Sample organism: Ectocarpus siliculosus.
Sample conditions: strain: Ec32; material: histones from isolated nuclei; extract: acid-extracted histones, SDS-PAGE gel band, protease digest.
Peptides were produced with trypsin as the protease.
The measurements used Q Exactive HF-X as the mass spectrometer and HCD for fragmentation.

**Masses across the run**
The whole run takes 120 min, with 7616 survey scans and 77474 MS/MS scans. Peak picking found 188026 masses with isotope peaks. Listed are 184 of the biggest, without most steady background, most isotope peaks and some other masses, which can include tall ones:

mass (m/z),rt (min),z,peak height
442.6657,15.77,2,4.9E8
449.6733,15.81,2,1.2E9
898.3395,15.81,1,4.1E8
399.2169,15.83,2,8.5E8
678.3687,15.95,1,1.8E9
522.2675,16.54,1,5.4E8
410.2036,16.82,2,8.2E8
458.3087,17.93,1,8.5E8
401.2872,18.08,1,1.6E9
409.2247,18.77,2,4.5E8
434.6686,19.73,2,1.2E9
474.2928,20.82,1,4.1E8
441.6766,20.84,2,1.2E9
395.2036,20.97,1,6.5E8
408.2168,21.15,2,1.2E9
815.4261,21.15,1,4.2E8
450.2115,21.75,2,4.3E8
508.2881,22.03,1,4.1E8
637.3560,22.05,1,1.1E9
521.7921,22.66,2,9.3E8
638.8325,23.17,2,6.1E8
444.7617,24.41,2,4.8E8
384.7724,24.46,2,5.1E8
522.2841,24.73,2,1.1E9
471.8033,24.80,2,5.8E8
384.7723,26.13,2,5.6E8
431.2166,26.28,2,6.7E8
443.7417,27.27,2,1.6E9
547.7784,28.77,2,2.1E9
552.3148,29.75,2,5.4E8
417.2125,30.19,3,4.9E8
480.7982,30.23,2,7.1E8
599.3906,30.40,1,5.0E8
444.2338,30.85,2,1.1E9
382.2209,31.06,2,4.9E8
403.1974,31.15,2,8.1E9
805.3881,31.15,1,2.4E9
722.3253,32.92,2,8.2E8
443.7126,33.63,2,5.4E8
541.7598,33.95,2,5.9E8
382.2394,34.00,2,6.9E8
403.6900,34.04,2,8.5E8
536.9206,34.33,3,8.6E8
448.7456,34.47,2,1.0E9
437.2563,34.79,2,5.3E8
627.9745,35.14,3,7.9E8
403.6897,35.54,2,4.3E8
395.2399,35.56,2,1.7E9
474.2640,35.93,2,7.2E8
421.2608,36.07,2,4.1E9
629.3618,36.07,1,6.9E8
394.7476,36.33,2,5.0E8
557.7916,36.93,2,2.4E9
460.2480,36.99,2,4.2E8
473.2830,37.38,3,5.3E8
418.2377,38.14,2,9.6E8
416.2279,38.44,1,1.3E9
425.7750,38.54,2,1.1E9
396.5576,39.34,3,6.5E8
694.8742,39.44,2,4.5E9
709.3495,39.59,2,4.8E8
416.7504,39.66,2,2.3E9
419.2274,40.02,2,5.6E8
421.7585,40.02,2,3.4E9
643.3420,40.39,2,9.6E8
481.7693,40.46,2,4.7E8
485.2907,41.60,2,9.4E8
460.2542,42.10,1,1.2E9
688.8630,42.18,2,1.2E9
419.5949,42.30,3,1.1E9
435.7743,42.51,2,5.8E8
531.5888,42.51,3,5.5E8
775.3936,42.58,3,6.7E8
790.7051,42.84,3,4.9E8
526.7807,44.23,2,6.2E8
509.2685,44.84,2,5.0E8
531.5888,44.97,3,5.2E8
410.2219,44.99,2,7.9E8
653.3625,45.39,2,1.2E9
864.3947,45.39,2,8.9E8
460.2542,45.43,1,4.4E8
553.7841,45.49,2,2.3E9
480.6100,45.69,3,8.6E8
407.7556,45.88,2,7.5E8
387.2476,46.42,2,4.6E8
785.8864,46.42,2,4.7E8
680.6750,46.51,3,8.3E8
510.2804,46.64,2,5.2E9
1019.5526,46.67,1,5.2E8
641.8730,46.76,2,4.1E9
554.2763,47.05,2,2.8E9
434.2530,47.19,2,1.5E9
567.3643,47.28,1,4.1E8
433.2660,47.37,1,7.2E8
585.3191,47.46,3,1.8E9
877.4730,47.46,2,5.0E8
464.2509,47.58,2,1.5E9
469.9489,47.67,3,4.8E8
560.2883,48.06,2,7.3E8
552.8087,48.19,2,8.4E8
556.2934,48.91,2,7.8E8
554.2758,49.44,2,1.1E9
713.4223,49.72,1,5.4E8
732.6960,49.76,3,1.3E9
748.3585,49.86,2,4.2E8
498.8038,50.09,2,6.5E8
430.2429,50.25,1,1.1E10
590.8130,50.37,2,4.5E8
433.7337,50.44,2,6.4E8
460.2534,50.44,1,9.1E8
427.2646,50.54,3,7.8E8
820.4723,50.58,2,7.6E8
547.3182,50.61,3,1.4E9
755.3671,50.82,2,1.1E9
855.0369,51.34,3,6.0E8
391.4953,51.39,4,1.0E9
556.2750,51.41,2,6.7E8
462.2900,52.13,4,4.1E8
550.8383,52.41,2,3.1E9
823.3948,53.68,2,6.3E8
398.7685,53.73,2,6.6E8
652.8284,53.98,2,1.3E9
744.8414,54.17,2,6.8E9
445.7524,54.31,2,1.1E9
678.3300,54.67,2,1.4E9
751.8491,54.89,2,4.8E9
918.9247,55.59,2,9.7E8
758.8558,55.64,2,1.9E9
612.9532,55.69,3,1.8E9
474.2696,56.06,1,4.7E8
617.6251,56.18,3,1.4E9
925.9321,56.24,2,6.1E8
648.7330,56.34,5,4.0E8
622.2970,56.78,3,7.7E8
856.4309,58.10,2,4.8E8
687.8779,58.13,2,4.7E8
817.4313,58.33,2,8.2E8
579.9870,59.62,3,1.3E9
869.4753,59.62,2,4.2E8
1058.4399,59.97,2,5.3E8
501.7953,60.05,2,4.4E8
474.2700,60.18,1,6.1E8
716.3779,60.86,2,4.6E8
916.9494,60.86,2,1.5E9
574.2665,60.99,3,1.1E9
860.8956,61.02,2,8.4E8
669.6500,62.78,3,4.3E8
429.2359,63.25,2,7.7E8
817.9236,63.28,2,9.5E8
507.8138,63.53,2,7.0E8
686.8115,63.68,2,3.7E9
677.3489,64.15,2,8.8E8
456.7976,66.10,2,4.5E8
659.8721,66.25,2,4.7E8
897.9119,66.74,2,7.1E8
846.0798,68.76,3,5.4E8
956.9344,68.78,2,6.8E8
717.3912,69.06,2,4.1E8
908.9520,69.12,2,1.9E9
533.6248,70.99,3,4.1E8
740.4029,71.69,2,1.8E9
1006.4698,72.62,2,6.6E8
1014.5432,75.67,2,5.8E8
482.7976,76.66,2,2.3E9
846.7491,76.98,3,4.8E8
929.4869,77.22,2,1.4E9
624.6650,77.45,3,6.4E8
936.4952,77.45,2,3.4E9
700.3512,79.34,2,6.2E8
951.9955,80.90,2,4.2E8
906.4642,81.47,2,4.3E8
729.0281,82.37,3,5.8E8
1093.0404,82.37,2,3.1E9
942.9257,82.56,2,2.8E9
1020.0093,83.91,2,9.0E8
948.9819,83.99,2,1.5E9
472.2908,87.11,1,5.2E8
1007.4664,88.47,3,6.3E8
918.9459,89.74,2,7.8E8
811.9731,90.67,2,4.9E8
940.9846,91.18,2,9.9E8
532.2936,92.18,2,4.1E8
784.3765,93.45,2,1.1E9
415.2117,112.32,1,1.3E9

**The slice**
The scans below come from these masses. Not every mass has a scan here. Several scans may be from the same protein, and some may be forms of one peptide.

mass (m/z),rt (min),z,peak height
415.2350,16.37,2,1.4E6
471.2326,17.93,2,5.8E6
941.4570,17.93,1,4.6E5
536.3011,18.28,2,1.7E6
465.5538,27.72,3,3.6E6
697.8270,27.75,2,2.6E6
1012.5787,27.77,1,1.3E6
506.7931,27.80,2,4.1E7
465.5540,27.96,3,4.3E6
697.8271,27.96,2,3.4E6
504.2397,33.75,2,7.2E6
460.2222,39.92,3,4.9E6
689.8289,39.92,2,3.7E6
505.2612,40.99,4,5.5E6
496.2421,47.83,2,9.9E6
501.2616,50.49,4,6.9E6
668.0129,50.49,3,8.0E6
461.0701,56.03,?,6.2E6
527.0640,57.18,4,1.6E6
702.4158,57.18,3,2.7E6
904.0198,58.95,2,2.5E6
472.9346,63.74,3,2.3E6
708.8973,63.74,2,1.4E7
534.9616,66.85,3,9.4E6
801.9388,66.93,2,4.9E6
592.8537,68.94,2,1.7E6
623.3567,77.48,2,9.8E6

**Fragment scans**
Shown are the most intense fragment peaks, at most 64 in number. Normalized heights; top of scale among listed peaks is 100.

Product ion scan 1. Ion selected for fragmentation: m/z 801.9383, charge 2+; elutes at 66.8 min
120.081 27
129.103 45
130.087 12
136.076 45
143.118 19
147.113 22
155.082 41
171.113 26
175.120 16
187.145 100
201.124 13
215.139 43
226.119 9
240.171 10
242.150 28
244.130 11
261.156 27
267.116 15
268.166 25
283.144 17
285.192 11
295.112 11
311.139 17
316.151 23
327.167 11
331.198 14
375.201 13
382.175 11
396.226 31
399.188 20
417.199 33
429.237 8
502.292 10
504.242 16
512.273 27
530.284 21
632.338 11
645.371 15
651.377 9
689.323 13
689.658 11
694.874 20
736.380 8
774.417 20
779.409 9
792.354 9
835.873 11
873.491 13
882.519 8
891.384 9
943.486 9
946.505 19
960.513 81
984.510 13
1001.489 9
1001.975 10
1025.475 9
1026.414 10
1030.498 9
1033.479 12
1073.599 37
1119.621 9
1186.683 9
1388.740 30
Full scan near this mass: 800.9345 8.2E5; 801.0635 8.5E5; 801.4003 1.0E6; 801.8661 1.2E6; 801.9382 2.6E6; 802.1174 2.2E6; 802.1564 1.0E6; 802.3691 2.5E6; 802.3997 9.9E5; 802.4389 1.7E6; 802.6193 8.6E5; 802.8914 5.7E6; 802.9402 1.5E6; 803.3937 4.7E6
Matches:
- TISDLISVELRDNK (0.99)
Protein: Large ribosomal subunit protein uL6c (rpl6, D1J738)
Marked peaks:
mz,ion
187.145,a2
960.513,y8
129.103,y1-H2O
215.139,b2
1073.599,y9
417.199,b4
1388.740,y12
512.273,b5-H2O
261.156,y2
316.151,ISD internal
147.113,y1
530.284,b5
399.188,b4-H2O
774.417,y6
694.874,y12++
645.371,y5
201.124,IS internal
130.087,y1-NH3
244.130,y2-NH3
1186.683,y10
943.486,y8-NH3
429.237,ISDL internal
Probable co-eluting peptide: GGSTGYDM[+15.9949]AVALPGLQSGVEGDAEM[+15.9949]FKENNK [z=4] - y3 375.201, y4 504.242, y5 632.338, y6 779.409

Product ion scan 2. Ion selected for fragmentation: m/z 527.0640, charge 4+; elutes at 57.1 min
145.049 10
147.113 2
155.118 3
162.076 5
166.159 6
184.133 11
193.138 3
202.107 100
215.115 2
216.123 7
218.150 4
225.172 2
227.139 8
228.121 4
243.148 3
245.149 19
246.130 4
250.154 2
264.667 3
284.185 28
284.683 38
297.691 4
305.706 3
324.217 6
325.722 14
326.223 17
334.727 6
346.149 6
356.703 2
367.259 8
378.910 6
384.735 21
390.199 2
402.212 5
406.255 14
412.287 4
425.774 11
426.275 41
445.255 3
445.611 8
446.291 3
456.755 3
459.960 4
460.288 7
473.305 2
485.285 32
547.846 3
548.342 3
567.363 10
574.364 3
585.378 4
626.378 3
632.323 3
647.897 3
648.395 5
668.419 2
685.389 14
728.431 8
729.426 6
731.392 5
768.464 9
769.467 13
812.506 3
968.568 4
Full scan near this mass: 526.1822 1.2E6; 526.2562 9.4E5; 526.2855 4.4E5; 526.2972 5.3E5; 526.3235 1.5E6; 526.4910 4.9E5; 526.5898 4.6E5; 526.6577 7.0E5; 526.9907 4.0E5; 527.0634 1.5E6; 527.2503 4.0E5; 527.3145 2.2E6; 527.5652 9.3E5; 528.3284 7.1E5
Matches:
- IGKLPIKVPSNVQVEINEK (0.90)
Protein: Large ribosomal subunit protein uL6c (rpl6, D1J738)
Marked peaks:
mz,ion
367.259,b7-NH3++
731.392,y6
412.287,b4
632.323,y5
574.364,b11++
147.113,y1
390.199,y3

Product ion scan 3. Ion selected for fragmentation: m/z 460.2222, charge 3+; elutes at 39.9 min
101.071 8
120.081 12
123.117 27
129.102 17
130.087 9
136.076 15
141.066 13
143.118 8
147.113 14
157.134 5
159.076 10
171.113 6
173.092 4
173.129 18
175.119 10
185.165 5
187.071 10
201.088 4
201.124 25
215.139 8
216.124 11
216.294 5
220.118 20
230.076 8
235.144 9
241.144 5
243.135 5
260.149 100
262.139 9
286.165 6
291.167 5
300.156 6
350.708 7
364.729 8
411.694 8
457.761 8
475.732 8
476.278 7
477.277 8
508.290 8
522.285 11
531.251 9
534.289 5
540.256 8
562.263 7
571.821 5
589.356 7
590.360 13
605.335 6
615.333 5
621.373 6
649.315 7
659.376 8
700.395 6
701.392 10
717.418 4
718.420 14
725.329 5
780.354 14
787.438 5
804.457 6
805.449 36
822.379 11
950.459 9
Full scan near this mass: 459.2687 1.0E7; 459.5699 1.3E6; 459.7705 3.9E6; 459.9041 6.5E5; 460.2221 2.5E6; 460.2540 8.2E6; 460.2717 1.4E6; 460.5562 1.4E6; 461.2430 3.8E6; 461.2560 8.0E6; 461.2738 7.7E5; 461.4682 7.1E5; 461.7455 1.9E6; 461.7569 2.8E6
Matches:
- ADIEGIMDKDGSK (0.99)
Protein: Cytochrome c peroxidase, mitochondrial (Esi_0009_0009, D8LTK5)
Marked peaks:
mz,ion
129.102,y1-H2O
147.113,y1
780.354,y7
187.071,b2
159.076,a2
531.251,y10-H2O++
130.087,y1-NH3
950.459,y9
540.256,y10++
475.732,y9++
649.315,y6
300.156,b3
291.167,y3
534.289,y5

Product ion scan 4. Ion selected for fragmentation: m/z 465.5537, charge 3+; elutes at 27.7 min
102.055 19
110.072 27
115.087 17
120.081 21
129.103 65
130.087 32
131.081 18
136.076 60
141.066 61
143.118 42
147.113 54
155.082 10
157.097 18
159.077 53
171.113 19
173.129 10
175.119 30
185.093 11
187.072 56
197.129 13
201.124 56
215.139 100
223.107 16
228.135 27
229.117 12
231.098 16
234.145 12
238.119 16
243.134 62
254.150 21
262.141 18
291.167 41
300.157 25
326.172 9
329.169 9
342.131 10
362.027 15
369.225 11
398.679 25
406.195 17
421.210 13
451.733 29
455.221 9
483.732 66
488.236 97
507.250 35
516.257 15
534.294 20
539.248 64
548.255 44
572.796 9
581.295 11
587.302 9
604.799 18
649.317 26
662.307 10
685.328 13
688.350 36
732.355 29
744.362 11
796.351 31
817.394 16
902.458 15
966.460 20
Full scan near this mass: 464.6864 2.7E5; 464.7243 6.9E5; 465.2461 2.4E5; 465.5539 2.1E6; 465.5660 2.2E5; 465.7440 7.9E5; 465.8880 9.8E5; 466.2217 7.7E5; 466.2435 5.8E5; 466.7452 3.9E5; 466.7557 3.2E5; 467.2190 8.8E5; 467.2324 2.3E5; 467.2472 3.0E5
Against scan 3, the neutral mass is about 15.99 Da heavier. The peaks in common include scan 3's b2, b3, y1, y3, y5 and y6. Moved by the same mass, divided by the ion's charge: scan 3's y7 to 796.351, y9 to 966.460, y9++ to 483.732, y10++ to 548.255.
Matches:
- ADIEGIM[+15.9949]DKDGSK (0.99)
Protein: Cytochrome c peroxidase, mitochondrial (Esi_0009_0009, D8LTK5)
Marked peaks:
mz,ion
483.732,y9++
129.103,y1-H2O
539.248,y10-H2O++
187.072,b2
147.113,y1
159.077,a2
548.255,y10++
291.167,y3
130.087,y1-NH3
796.351,y7
451.733,y9-CH4SO++
732.355,y7-CH4SO
649.317,y6
300.157,b3
398.679,y7++
534.294,y5
966.460,y9
102.055,E immonium
604.799,y11++
406.195,y4
902.458,y9-CH4SO
516.257,y10-CH4SO++
234.145,y2
581.295,b6-H2O
662.307,y12++
572.796,y11-CH4SO++
455.221,y8++
Probable co-eluting peptide: LETVPEDK [z=2] - b2 243.134, y2 262.141, y4 488.236, y5 587.302, y6 688.350, y7 817.394

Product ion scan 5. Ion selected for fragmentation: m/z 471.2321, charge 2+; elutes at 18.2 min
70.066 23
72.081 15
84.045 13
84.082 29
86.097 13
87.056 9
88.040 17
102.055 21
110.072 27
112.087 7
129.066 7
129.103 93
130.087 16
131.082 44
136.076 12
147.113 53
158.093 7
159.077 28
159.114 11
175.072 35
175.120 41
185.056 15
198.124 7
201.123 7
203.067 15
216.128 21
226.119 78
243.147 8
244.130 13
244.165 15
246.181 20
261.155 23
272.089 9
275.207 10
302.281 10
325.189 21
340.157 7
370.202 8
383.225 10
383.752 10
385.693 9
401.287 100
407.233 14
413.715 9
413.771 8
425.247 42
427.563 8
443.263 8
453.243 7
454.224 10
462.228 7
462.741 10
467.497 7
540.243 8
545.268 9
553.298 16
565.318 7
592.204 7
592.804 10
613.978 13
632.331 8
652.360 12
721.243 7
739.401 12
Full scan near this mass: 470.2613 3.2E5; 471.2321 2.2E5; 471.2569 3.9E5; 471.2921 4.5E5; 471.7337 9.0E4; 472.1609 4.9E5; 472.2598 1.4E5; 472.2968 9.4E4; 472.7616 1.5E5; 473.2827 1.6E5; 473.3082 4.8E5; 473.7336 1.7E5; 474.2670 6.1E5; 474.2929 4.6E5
Matches:
- DSSVDYKK (0.99)
Protein: Cytochrome c peroxidase, mitochondrial (Esi_0009_0009, D8LTK5)
Marked peaks:
mz,ion
129.103,y1-H2O
147.113,y1
175.072,a2
84.082,K-NH3 immonium
88.040,a1
130.087,y1-NH3
553.298,y4
203.067,b2
185.056,b2-H2O
72.081,V immonium
739.401,y6
136.076,Y immonium
652.360,y5
275.207,y2
272.089,b3-H2O
413.715,y7++
370.202,y6++
462.228,precursor-H2O++

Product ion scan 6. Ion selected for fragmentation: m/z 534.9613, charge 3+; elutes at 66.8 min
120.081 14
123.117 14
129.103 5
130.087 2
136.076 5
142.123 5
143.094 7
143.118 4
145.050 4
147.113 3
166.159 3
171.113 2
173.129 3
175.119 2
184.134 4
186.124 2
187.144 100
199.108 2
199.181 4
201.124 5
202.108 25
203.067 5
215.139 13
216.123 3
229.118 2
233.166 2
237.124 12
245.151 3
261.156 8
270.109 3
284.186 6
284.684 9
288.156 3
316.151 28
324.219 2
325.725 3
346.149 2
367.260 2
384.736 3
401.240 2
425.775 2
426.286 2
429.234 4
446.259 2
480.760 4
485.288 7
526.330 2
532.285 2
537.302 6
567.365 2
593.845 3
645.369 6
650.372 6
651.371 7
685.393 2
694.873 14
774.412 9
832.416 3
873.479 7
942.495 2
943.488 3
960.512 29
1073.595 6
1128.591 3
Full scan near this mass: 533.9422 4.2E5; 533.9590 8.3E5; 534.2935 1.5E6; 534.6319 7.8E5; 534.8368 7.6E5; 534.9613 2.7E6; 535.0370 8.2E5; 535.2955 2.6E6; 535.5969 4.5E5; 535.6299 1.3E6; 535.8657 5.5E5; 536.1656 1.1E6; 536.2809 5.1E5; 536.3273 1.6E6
The same neutral mass as scan 1, at another charge and at about the same time. Shared peaks include that scan's b2, y1, y2, y5, y6, y8, y9 and y12++.
Matches:
- TISDLISVELRDNK (0.99)
Protein: Large ribosomal subunit protein uL6c (rpl6, D1J738)
Marked peaks:
mz,ion
187.144,a2
960.512,y8
316.151,ISD internal
694.873,y12++
215.139,b2
774.412,y6
261.156,y2
873.479,y7
1073.595,y9
645.369,y5
537.302,y9++
203.067,SD internal
129.103,y1-H2O
201.124,IS internal
480.760,y8++
429.234,ISDL internal
943.488,y8-NH3
147.113,y1
593.845,y10++
173.129,IS-CO internal
229.118,DL internal
532.285,y4
130.087,y1-NH3
942.495,y8-H2O

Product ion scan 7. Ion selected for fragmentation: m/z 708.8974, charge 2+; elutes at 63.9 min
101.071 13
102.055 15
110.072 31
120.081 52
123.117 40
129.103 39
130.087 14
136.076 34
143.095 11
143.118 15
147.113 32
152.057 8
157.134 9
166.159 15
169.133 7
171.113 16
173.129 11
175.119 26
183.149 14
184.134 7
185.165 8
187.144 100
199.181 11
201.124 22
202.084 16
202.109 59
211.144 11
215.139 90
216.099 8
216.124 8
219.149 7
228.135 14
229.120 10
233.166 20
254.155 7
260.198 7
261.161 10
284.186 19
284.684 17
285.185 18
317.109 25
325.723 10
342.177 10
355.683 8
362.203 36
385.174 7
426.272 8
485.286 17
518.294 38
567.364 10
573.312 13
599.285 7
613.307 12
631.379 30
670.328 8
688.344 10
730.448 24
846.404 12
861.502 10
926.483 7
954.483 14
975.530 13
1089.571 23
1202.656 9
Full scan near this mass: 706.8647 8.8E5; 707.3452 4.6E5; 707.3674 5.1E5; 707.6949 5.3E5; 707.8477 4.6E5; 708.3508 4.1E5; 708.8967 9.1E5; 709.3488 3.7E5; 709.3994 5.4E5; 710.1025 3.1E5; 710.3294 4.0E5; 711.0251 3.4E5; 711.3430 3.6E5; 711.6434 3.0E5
Matches:
- TLINNMVIGVSQK (0.99)
Protein: Large ribosomal subunit protein uL6c (rpl6, D1J738)
Marked peaks:
mz,ion
187.144,a2
215.139,b2
129.103,y1-H2O
518.294,y5
362.203,y3
147.113,y1
631.379,y6
730.448,y7
1089.571,y10
130.087,y1-NH3
975.530,y9
101.071,Q immonium
342.177,INN internal
1202.656,y11
670.328,b6-NH3

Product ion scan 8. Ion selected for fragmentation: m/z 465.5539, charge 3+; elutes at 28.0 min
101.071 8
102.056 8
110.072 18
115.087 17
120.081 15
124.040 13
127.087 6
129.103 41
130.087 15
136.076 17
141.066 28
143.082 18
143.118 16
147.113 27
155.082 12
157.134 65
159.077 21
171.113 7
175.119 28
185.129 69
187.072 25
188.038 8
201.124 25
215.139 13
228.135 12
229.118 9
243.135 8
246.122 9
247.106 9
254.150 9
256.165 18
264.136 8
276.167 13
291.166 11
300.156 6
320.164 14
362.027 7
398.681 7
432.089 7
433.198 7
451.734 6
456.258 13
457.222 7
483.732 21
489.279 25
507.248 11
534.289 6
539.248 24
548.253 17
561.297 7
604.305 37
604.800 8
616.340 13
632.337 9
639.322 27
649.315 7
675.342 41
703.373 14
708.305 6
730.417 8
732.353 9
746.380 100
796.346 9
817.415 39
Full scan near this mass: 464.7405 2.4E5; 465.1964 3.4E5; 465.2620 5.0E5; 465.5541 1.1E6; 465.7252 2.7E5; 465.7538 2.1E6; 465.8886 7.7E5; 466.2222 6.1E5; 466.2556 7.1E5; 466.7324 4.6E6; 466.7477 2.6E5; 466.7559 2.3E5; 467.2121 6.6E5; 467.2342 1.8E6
The same precursor as scan 4 and at about the same time. Recurring here: that scan's y3, y5, y6, y7, y7++, y9++, y10++ and y11++.
Matches:
- ADIEGIM[+15.9949]DKDGSK (0.99)
Protein: Cytochrome c peroxidase, mitochondrial (Esi_0009_0009, D8LTK5)
Marked peaks:
mz,ion
129.103,y1-H2O
147.113,y1
187.072,b2
539.248,y10-H2O++
483.732,y9++
159.077,a2
548.253,y10++
130.087,y1-NH3
291.166,y3
732.353,y7-CH4SO
796.346,y7
604.800,y11++
102.056,E immonium
649.315,y6
398.681,y7++
300.156,b3
451.734,y9-CH4SO++
534.289,y5

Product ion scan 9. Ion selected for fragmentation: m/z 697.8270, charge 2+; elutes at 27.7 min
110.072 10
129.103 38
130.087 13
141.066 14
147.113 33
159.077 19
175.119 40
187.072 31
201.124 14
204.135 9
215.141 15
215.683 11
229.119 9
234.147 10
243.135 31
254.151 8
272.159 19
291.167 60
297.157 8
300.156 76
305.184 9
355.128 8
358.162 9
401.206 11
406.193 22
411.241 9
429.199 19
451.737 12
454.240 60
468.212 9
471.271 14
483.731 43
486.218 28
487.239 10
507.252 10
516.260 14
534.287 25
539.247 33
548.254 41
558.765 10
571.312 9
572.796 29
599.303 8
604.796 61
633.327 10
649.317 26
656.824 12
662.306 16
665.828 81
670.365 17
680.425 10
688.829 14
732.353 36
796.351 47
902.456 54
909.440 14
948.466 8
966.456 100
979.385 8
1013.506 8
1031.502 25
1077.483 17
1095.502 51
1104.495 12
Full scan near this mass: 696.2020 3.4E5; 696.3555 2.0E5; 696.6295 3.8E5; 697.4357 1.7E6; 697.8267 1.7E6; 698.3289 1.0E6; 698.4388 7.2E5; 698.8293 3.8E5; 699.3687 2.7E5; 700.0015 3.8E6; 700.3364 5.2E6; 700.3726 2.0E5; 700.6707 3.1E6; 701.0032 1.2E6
Same neutral mass as scan 4, at another charge and at about the same time. The peaks in common include that scan's y5, y6, y7, y9, y9++, y10++, y11++ and y12++.
Matches:
- ADIEGIM[+15.9949]DKDGSK (0.99)
Protein: Cytochrome c peroxidase, mitochondrial (Esi_0009_0009, D8LTK5)
Marked peaks:
mz,ion
966.456,y9
665.828,precursor-CH4SO++
300.156,b3
604.796,y11++
291.167,y3
902.456,y9-CH4SO
1095.502,y10
796.351,y7
483.731,y9++
548.254,y10++
129.103,y1-H2O
732.353,y7-CH4SO
539.247,y10-H2O++
147.113,y1
243.135,IE internal
187.072,b2
572.796,y11-CH4SO++
486.218,b5
649.317,y6
534.287,y5
1031.502,y10-CH4SO
406.193,y4
429.199,b4
159.077,a2
272.159,a3
1077.483,y10-H2O
662.306,y12++
215.141,IE-CO internal
909.440,y8
201.124,DI-CO internal
688.829,precursor-H2O++
130.087,y1-NH3
1104.495,b10
401.206,a4
234.147,y2
468.212,b5-H2O
571.312,a6
229.119,DI internal
358.162,DIE internal
599.303,b6

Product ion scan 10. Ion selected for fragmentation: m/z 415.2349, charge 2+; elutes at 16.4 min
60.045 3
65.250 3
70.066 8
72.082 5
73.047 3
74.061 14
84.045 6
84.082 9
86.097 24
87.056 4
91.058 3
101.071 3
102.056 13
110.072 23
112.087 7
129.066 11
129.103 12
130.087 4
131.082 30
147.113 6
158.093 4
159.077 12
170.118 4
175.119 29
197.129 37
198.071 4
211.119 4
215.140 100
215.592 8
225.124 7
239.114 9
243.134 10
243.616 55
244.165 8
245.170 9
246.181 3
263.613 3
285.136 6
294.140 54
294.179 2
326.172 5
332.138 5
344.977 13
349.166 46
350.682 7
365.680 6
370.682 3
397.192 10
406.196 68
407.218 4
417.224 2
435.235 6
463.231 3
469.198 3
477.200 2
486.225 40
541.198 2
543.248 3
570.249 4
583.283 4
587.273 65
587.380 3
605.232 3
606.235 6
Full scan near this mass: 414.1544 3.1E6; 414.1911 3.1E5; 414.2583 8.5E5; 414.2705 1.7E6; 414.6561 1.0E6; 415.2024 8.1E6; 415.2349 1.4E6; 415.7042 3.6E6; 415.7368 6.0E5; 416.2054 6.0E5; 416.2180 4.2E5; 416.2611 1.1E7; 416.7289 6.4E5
Matches: not identified

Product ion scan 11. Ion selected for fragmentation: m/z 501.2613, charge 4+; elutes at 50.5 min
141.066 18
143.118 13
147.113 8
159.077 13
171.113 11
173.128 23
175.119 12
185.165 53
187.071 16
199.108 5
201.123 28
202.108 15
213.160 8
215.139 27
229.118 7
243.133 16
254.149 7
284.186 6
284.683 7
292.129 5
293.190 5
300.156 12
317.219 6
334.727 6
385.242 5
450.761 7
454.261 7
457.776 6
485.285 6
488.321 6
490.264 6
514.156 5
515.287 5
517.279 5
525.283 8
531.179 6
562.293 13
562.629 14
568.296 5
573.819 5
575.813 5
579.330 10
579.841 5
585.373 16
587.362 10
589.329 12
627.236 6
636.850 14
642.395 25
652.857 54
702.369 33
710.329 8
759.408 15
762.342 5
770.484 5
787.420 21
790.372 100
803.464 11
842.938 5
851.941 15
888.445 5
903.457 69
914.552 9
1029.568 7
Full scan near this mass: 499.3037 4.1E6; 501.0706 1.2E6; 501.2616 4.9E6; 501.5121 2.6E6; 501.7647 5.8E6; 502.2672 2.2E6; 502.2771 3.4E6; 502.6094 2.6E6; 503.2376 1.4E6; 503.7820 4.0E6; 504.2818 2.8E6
Relative to scan 3, this peptide measures about 623.37 Da heavier. Shared peaks include scan 3's b2 and b3. Moved by the same mass, divided by the ion's charge: that scan's y1 to 770.484 (y7 here), y3 to 914.552 (y9 here), y9++ to 787.420 (y15++ here), y10++ to 851.941 (y16++ here).
Matches:
- ADIEGIMDKDGSKGPTLVR (0.99)
Protein: Cytochrome c peroxidase, mitochondrial (Esi_0009_0009, D8LTK5)
Marked peaks:
mz,ion
702.369,y13++
642.395,y6
787.420,y15++
187.071,b2
585.373,y5
851.941,y16++
636.850,y12++
159.077,a2
175.119,y1
300.156,b3
579.330,y11++
914.552,y9
525.283,y15+++
1029.568,y10
457.776,y9++
488.321,y4
284.186,y5-H2O++
842.938,y16-H2O++
293.190,y5++
770.484,y7
515.287,y10++
568.296,y16+++

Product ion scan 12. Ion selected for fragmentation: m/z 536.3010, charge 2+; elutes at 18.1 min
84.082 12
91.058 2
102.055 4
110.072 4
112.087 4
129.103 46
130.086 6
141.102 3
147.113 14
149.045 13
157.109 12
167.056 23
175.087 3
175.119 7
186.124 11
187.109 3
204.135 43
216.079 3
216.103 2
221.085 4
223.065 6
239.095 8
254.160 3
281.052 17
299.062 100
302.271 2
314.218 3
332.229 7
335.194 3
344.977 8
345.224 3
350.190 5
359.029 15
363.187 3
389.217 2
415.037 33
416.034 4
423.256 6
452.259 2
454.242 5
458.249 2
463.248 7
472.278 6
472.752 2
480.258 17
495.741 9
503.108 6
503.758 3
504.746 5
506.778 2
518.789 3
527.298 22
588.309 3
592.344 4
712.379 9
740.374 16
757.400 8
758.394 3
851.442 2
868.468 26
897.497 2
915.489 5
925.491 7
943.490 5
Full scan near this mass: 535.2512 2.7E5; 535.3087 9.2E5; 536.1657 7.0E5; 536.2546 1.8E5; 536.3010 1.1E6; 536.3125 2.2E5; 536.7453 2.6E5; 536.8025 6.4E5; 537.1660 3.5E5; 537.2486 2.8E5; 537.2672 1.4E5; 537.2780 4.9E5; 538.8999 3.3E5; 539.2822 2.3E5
Matches:
- RPPEPYKGK (0.99)
Protein: Large ribosomal subunit protein uL6c (rpl6, D1J738)
Marked peaks:
mz,ion
129.103,y1-H2O
204.135,y2
868.468,b7
527.298,precursor-H2O++
480.258,b4
740.374,b6
147.113,y1
84.082,K-NH3 immonium
186.124,y2-H2O
712.379,a6
463.248,b8++
332.229,y3
925.491,b8
130.086,y1-NH3
915.489,y8
454.242,b8-H2O++
592.344,y5
102.055,E immonium
112.087,R-NH3 immonium
254.160,b2
314.218,y3-H2O
187.109,y2-NH3
897.497,a8
452.259,a4
851.442,b7-NH3
458.249,y8++
389.217,PYK internal

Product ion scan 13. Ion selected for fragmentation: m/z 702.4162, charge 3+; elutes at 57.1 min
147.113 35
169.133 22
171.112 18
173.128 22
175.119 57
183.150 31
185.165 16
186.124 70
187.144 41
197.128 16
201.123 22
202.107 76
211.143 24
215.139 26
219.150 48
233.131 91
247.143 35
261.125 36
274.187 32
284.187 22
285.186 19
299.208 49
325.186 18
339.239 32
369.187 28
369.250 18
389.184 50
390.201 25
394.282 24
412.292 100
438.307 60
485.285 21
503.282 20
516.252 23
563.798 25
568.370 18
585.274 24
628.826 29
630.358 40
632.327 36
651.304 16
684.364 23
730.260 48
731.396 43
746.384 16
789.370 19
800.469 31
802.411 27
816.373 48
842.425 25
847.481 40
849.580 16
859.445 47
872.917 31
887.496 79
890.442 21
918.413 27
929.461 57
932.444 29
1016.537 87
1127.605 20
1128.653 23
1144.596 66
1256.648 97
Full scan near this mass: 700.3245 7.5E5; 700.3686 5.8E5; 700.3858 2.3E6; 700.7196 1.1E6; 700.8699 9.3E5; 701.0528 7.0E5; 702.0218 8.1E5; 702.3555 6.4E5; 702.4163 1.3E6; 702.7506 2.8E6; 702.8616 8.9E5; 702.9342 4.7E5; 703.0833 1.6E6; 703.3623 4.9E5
The same neutral mass as scan 2, in a different charge state and at about the same time. Recurring here: scan 2's b4, y1, y3, y5 and y6.
Matches:
- IGKLPIKVPSNVQVEINEK (0.99)
Protein: Large ribosomal subunit protein uL6c (rpl6, D1J738)
Marked peaks:
mz,ion
412.292,b4
1256.648,y11
438.307,PIKV internal
299.208,b3
859.445,y7
731.396,y6
847.481,y15++
632.327,y5
147.113,y1
339.239,KLP internal
628.826,y11++
390.201,y3
842.425,y7-NH3
394.282,b4-H2O
503.282,y4
171.112,b2
849.580,b8
Probable co-eluting peptide: M[+15.9949]LQESVAAELAAR [z=2] - y1 175.119, b2 261.125, b3 389.184, y6 630.358, y9 887.496, y10 1016.537, y11 1144.596

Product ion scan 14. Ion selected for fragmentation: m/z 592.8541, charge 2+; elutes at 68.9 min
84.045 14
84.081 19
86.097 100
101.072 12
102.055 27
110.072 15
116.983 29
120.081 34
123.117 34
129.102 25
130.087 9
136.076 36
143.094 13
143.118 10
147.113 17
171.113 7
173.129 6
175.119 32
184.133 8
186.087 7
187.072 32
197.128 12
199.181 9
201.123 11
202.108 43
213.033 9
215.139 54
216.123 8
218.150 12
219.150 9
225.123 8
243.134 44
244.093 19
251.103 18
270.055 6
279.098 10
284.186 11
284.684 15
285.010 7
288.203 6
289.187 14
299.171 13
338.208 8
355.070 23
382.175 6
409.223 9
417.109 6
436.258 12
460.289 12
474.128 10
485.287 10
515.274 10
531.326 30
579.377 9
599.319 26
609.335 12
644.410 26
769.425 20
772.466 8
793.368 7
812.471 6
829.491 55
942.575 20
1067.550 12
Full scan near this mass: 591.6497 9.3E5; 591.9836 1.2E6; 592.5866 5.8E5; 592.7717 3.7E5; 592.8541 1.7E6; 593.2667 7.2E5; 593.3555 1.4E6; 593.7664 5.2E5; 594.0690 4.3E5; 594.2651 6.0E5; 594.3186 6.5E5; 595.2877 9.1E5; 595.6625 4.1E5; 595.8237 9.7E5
Matches:
- ELIGQLAATIR (0.99)
Protein: Large ribosomal subunit protein uL6c (rpl6, D1J738)
Marked peaks:
mz,ion
86.097,L/I immonium
829.491,y8
215.139,a2
243.134,b2
175.119,y1
531.326,y5
102.055,a1
644.410,y6
942.575,y9
84.045,E-H2O immonium
299.171,IGQ internal
460.289,y4
101.072,Q immonium
772.466,y7
225.123,b2-H2O
338.208,b3-H2O
288.203,y2
812.471,y8-NH3

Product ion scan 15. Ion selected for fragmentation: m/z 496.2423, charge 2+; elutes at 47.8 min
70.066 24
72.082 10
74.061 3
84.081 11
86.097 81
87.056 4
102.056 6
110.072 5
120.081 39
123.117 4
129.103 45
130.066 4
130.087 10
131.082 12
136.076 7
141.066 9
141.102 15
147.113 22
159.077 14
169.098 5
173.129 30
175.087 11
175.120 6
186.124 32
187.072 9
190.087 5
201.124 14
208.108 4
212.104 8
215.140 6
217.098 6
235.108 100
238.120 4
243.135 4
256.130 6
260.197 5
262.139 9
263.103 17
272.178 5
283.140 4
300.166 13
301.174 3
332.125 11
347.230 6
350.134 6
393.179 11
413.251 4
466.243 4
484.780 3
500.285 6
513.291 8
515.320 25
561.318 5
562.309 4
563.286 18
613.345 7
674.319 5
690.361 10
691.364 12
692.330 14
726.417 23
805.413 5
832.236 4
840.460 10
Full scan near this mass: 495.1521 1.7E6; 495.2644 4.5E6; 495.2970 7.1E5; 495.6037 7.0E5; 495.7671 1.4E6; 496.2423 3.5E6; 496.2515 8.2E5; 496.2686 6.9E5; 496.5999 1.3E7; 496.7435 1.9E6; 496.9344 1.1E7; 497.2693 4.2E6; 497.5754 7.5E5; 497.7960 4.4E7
Compared with scan 3, the neutral mass is about 387.17 Da lighter. The peaks in common include scan 3's b2 and y1. Moved by the same mass: scan 3's y6 to 262.139 (y2 here), y7 to 393.179 (y3 here), y9 to 563.286 (y5 here).
Matches:
- ADIEGIMDK (0.99)
Protein: Cytochrome c peroxidase, mitochondrial (Esi_0009_0009, D8LTK5)
Marked peaks:
mz,ion
86.097,L/I immonium
129.103,y1-H2O
147.113,y1
563.286,y5
159.077,a2
692.330,y6
84.081,K-NH3 immonium
393.179,y3
130.087,y1-NH3
187.072,b2
262.139,y2
102.056,E immonium
674.319,y6-H2O
805.413,y7
Probable co-eluting peptide: DFSIGKNPNPASIK [z=3] - y2 260.197, b2 263.103, y3 347.230, b3 350.134, y5 515.320, y7 726.417, y8 840.460

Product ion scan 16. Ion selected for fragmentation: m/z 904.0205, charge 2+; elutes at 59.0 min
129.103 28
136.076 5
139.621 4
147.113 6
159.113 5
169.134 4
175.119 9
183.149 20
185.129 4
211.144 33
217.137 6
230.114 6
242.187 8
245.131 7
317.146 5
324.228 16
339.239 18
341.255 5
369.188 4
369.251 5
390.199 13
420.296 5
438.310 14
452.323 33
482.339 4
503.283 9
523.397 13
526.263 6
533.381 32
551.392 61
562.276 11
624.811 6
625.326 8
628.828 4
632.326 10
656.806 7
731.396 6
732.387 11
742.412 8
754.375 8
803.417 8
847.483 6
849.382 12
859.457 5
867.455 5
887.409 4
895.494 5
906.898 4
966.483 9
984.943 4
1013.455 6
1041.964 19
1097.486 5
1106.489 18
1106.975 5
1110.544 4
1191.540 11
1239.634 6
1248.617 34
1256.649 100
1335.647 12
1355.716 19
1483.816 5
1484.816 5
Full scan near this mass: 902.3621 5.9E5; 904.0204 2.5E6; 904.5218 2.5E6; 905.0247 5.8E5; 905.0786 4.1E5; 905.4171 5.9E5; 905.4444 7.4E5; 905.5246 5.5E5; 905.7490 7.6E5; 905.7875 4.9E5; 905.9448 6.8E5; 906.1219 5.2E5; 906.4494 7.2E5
Relative to scan 13, the neutral mass is about 298.20 Da lighter. Shared peaks include that scan's y3, y4, y5, y6, y7, y11, y11++ and y15++. Moved by the same mass: scan 13's b8 to 551.392 (b5 here).
Matches:
- LPIKVPSNVQVEINEK (0.99)
Protein: Large ribosomal subunit protein uL6c (rpl6, D1J738)
Marked peaks:
mz,ion
1256.649,y11
551.392,b5
211.144,b2
452.323,b4
533.381,b5-H2O
129.103,y1-H2O
183.149,a2
1355.716,y12
339.239,PIK internal
324.228,b3
438.310,PIKV internal
523.397,a5
390.199,y3
632.326,y5
503.283,y4
742.412,y13++
242.187,IK internal
731.396,y6
847.483,y15++
147.113,y1
1239.634,y11-NH3
526.263,PSNVQ internal
1484.816,y13 M+1
341.255,IKV internal
1483.816,y13
859.457,y7
628.828,y11++

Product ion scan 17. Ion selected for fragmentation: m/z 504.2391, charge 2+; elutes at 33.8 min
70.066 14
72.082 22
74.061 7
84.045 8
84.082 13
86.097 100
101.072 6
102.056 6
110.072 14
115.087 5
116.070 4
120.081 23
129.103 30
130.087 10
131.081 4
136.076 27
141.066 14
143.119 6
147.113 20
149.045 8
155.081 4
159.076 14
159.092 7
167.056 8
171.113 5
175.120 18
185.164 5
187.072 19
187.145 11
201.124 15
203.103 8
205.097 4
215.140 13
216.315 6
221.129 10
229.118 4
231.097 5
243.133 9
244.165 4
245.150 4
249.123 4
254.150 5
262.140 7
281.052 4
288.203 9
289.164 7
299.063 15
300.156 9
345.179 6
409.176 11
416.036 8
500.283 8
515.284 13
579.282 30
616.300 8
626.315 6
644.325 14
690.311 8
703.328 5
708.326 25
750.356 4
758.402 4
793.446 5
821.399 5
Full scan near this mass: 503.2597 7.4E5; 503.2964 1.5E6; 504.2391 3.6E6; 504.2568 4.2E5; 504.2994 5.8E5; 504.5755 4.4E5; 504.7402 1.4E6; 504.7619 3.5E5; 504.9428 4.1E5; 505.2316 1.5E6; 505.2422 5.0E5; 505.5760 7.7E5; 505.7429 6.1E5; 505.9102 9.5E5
Relative to scan 15, this peptide measures about 15.99 Da heavier. Shared peaks include that scan's b2, y1 and y2. Shifted by that mass: scan 15's y3 to 409.176, y5 to 579.282, y6 to 708.326.
Matches:
- ADIEGIM[+15.9949]DK (0.99)
Protein: Cytochrome c peroxidase, mitochondrial (Esi_0009_0009, D8LTK5)
Marked peaks:
mz,ion
86.097,L/I immonium
579.282,y5
129.103,y1-H2O
708.326,y6
147.113,y1
187.072,b2
159.076,a2
644.325,y6-CH4SO
515.284,y5-CH4SO
84.082,K-NH3 immonium
409.176,y3
130.087,y1-NH3
300.156,b3
690.311,y6-H2O
84.045,E-H2O immonium
262.140,y2
102.056,E immonium
345.179,y3-CH4SO

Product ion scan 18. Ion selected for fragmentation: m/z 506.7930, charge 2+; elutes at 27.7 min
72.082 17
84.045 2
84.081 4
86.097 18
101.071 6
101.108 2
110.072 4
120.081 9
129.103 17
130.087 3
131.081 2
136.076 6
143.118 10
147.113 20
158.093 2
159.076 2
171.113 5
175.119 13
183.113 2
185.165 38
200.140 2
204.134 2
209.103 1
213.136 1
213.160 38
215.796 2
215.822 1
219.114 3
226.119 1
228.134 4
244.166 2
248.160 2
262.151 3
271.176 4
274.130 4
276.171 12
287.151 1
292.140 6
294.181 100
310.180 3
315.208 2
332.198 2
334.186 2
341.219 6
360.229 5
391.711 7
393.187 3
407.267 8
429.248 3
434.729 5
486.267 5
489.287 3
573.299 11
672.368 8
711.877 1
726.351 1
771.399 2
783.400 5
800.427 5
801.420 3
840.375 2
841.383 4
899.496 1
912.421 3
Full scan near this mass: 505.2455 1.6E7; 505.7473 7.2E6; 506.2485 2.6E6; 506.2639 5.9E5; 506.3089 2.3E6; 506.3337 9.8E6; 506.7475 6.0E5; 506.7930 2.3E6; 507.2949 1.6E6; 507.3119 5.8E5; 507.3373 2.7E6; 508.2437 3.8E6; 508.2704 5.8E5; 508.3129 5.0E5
Matches:
- IVQVSGPQGK (0.99)
Protein: Large ribosomal subunit protein uL6c (rpl6, D1J738)
Marked peaks:
mz,ion
213.160,b2
185.165,a2
147.113,y1
86.097,L/I immonium
129.103,y1-H2O
72.082,V immonium
573.299,y6
672.368,y7
391.711,y8-H2O++
101.071,Q immonium
341.219,b3
783.400,y8-NH3
800.427,y8
486.267,y5
84.081,K-NH3 immonium
228.134,VQ internal
130.087,y1-NH3
429.248,y4
204.134,y2
200.140,VQ-CO internal
101.108,K immonium
84.045,Q-NH3 immonium
287.151,y6++
226.119,PQ internal
899.496,y9

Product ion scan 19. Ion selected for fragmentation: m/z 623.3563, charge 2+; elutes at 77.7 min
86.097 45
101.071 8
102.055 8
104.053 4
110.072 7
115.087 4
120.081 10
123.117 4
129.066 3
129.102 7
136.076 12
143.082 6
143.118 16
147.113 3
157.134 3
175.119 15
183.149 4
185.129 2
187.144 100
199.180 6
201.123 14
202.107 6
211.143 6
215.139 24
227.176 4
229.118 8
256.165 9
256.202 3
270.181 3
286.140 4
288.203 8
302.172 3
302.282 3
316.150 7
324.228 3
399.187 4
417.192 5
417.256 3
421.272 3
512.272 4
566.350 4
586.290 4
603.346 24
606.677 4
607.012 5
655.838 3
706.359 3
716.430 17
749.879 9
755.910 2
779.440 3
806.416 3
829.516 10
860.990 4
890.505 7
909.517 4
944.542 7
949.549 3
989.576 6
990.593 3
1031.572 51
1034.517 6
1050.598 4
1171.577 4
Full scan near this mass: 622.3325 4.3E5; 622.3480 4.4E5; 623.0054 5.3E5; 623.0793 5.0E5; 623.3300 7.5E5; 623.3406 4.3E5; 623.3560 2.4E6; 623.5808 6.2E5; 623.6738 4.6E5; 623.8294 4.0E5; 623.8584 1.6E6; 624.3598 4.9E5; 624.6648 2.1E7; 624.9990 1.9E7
Against scan 1, the neutral mass is about 357.16 Da lighter. The peaks in common include scan 1's b2. Shifted by that mass: that scan's y5 to 288.203 (y2 here), y8 to 603.346 (y5 here), y9 to 716.430 (y6 here), y10 to 829.516 (y7 here), y12 to 1031.572 (y9 here).
Matches:
- TISDLISVELR (0.99)
Protein: Large ribosomal subunit protein uL6c (rpl6, D1J738)
Marked peaks:
mz,ion
187.144,a2
1031.572,y9
86.097,L/I immonium
215.139,b2
603.346,y5
716.430,y6
175.119,y1
201.123,IS internal
829.516,y7
288.203,y2
102.055,E immonium
229.118,DL internal
316.150,ISD internal
944.542,y8
199.180,LI-CO internal
512.272,b5-H2O
399.187,b4-H2O
227.176,LI internal
302.172,b3

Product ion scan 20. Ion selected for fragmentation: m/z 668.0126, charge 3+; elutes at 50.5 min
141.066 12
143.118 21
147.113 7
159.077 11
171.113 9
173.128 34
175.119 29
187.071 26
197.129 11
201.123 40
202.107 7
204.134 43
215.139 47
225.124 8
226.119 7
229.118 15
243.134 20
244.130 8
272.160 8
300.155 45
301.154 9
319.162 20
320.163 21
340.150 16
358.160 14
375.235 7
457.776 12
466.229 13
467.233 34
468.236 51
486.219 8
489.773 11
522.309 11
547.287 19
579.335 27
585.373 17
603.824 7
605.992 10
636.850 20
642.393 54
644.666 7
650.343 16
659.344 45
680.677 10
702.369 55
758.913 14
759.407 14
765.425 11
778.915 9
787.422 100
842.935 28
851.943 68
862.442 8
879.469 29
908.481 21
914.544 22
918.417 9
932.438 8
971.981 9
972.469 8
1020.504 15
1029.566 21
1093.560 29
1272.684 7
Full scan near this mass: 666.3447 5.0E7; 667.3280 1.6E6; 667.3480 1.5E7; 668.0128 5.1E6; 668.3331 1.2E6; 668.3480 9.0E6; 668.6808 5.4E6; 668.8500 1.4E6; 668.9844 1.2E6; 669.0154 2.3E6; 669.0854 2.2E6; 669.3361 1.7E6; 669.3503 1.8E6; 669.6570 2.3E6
Same neutral mass as scan 11, in a different charge state and at about the same time. Recurring here: scan 11's y9, y9++, y10, y11++, y12++, y13++, y15++ and y16++.
Matches:
- ADIEGIMDKDGSKGPTLVR (0.99)
Protein: Cytochrome c peroxidase, mitochondrial (Esi_0009_0009, D8LTK5)
Marked peaks:
mz,ion
787.422,y15++
851.943,y16++
702.369,y13++
642.393,y6
215.139,TL internal
300.155,b3
201.123,DI-CO internal
175.119,y1
842.935,y16-H2O++
579.335,y11++
187.071,b2
914.544,y9
1029.566,y10
143.118,GI-CO internal
908.481,y17++
636.850,y12++
243.134,IE internal
585.373,y5
340.150,DIE-H2O internal
229.118,DI internal
758.913,y14++
358.160,DIE internal
457.776,y9++
159.077,a2
197.129,TL-H2O internal
605.992,y17+++
171.113,GI internal
778.915,y15-NH3++
272.160,a3
486.219,b5
225.124,IE-H2O internal
244.130,DK internal
1272.684,y12

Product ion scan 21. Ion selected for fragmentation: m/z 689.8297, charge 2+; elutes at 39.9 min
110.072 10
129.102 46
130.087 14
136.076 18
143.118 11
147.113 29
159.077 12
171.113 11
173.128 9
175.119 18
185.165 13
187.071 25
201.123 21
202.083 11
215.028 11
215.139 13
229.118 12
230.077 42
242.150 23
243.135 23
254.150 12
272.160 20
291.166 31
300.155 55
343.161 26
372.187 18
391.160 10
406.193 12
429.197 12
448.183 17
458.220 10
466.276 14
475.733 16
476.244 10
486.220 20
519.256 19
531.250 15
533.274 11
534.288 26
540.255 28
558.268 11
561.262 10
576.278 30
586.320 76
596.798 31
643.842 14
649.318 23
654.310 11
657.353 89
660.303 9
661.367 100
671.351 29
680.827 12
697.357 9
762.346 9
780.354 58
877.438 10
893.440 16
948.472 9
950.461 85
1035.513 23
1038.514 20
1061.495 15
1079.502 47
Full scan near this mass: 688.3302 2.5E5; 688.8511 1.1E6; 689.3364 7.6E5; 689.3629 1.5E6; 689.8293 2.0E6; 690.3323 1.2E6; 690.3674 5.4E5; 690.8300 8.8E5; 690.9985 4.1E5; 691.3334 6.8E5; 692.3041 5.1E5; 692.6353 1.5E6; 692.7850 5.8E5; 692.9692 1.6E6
Same neutral mass as scan 3, in a different charge state and at about the same time. Recurring here: that scan's y1, y3, y5, y6, y7, y9, y9++ and y10++.
Matches:
- ADIEGIMDKDGSK (0.99)
Protein: Cytochrome c peroxidase, mitochondrial (Esi_0009_0009, D8LTK5)
Marked peaks:
mz,ion
950.461,y9
780.354,y7
300.155,b3
1079.502,y10
129.102,y1-H2O
596.798,y11++
291.166,y3
147.113,y1
540.255,y10++
534.288,y5
187.071,b2
649.318,y6
243.135,IE internal
201.123,DI-CO internal
486.220,b5
272.160,a3
893.440,y8
475.733,y9++
531.250,y10-H2O++
1061.495,y10-H2O
130.087,y1-NH3
215.139,IE-CO internal
406.193,y4
159.077,a2
429.197,b4
229.118,DI internal
680.827,precursor-H2O++
654.310,y12++
171.113,GI internal
143.118,GI-CO internal
762.346,y7-H2O

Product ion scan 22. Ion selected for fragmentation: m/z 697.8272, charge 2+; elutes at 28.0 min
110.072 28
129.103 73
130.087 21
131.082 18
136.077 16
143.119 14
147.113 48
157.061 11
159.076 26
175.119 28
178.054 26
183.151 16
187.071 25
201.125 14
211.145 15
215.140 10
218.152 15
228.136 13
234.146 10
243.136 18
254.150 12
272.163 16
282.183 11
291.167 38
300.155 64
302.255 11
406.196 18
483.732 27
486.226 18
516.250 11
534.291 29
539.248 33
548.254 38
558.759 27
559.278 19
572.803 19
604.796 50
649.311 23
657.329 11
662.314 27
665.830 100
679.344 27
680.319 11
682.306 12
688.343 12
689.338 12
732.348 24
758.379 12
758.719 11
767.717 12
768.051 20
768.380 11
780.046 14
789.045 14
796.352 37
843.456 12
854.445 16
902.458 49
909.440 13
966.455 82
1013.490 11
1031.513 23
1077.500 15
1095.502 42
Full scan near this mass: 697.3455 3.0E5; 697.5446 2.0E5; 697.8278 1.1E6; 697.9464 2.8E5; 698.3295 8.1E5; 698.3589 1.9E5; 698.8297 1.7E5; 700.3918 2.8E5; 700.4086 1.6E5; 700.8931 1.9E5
Same neutral mass as scan 8, at another charge and at about the same time. Recurring here: that scan's y1, y3, y5, y6, y7, y9++, y10++ and y11++.
Matches:
- ADIEGIM[+15.9949]DKDGSK (0.99)
Protein: Cytochrome c peroxidase, mitochondrial (Esi_0009_0009, D8LTK5)
Marked peaks:
mz,ion
665.830,precursor-CH4SO++
966.455,y9
129.103,y1-H2O
300.155,b3
604.796,y11++
902.458,y9-CH4SO
147.113,y1
1095.502,y10
291.167,y3
548.254,y10++
796.352,y7
539.248,y10-H2O++
534.291,y5
662.314,y12++
483.732,y9++
159.076,a2
187.071,b2
649.311,y6
130.087,y1-NH3
406.196,y4
486.226,b5
243.136,IE internal
272.163,a3
1077.500,y10-H2O
909.440,y8
215.140,IE-CO internal
234.146,y2

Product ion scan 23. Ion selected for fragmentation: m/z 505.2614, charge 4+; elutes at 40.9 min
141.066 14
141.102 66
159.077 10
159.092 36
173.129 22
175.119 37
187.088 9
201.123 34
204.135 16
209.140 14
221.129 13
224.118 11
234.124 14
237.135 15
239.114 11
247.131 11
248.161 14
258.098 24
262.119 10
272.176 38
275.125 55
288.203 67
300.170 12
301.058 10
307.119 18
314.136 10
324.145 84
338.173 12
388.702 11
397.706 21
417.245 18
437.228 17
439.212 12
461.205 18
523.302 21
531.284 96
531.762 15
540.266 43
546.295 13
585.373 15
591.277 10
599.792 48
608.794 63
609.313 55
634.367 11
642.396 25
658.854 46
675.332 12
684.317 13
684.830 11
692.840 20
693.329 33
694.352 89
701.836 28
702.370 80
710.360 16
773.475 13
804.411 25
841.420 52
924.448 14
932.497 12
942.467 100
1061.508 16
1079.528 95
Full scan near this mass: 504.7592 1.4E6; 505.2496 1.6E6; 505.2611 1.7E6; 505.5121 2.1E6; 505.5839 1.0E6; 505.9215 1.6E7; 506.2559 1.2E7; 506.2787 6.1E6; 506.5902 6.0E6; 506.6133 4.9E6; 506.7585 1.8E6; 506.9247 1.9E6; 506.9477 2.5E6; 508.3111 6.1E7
Compared with scan 11, this peptide measures about 16.00 Da heavier. Shared peaks include that scan's y1, y5 and y6. Shifted by that mass, divided by the ion's charge: scan 11's y13++ to 710.360.
Matches:
- ADIEGIM[+15.9949]DKDGSKGPTLVR (0.60)
- something else (0.40)
Protein: Cytochrome c peroxidase, mitochondrial (Esi_0009_0009, D8LTK5), if the peptide is right
Marked peaks:
mz,ion
175.119,y1
642.396,y6
710.360,y13++
585.373,y5
159.077,a2

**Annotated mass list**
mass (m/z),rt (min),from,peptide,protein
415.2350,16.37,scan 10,unassigned,-
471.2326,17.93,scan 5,DSSVDYKK,"Cytochrome c peroxidase, mitochondrial (D8LTK5)"
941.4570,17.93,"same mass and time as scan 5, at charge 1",DSSVDYKK,"Cytochrome c peroxidase, mitochondrial (D8LTK5)"
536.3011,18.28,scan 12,RPPEPYKGK,rpl6
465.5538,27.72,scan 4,ADIEGIM[+15.9949]DKDGSK,"Cytochrome c peroxidase, mitochondrial (D8LTK5)"
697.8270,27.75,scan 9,ADIEGIM[+15.9949]DKDGSK,"Cytochrome c peroxidase, mitochondrial (D8LTK5)"
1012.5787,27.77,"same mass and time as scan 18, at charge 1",IVQVSGPQGK,rpl6
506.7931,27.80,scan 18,IVQVSGPQGK,rpl6
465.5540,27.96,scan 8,ADIEGIM[+15.9949]DKDGSK,"Cytochrome c peroxidase, mitochondrial (D8LTK5)"
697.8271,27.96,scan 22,ADIEGIM[+15.9949]DKDGSK,"Cytochrome c peroxidase, mitochondrial (D8LTK5)"
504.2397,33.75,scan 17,ADIEGIM[+15.9949]DK,"Cytochrome c peroxidase, mitochondrial (D8LTK5)"
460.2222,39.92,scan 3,ADIEGIMDKDGSK,"Cytochrome c peroxidase, mitochondrial (D8LTK5)"
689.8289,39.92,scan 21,ADIEGIMDKDGSK,"Cytochrome c peroxidase, mitochondrial (D8LTK5)"
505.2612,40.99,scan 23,ADIEGIM[+15.9949]DKDGSKGPTLVR (uncertain),"Cytochrome c peroxidase, mitochondrial (D8LTK5), if the peptide is right"
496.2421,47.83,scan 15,ADIEGIMDK,"Cytochrome c peroxidase, mitochondrial (D8LTK5)"
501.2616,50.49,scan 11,ADIEGIMDKDGSKGPTLVR,"Cytochrome c peroxidase, mitochondrial (D8LTK5)"
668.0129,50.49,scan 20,ADIEGIMDKDGSKGPTLVR,"Cytochrome c peroxidase, mitochondrial (D8LTK5)"
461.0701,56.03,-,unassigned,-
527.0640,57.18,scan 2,IGKLPIKVPSNVQVEINEK,rpl6
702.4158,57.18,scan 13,IGKLPIKVPSNVQVEINEK,rpl6
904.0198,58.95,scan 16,LPIKVPSNVQVEINEK,rpl6
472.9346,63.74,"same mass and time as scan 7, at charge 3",TLINNMVIGVSQK,rpl6
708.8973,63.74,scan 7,TLINNMVIGVSQK,rpl6
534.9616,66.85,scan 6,TISDLISVELRDNK,rpl6
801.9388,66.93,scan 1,TISDLISVELRDNK,rpl6
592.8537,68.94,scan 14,ELIGQLAATIR,rpl6
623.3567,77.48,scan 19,TISDLISVELR,rpl6

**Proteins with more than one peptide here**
- Scans 1, 2, 6, 7, 12, 13, 14, 16, 18 and 19: 8 peptides of Large ribosomal subunit protein uL6c (rpl6, D1J738). These scans cover residues 4-32, 36-49, 70-82, 139-149 and 152-160 of its 178 residues.
- Scans 3, 4, 5, 8, 9, 11, 15, 17, 20, 21 and 22: 4 peptides of Cytochrome c peroxidase, mitochondrial (Esi_0009_0009, D8LTK5). These scans cover residues 89-96 and 99-117 of its 357 residues. Scan 23 may belong here too.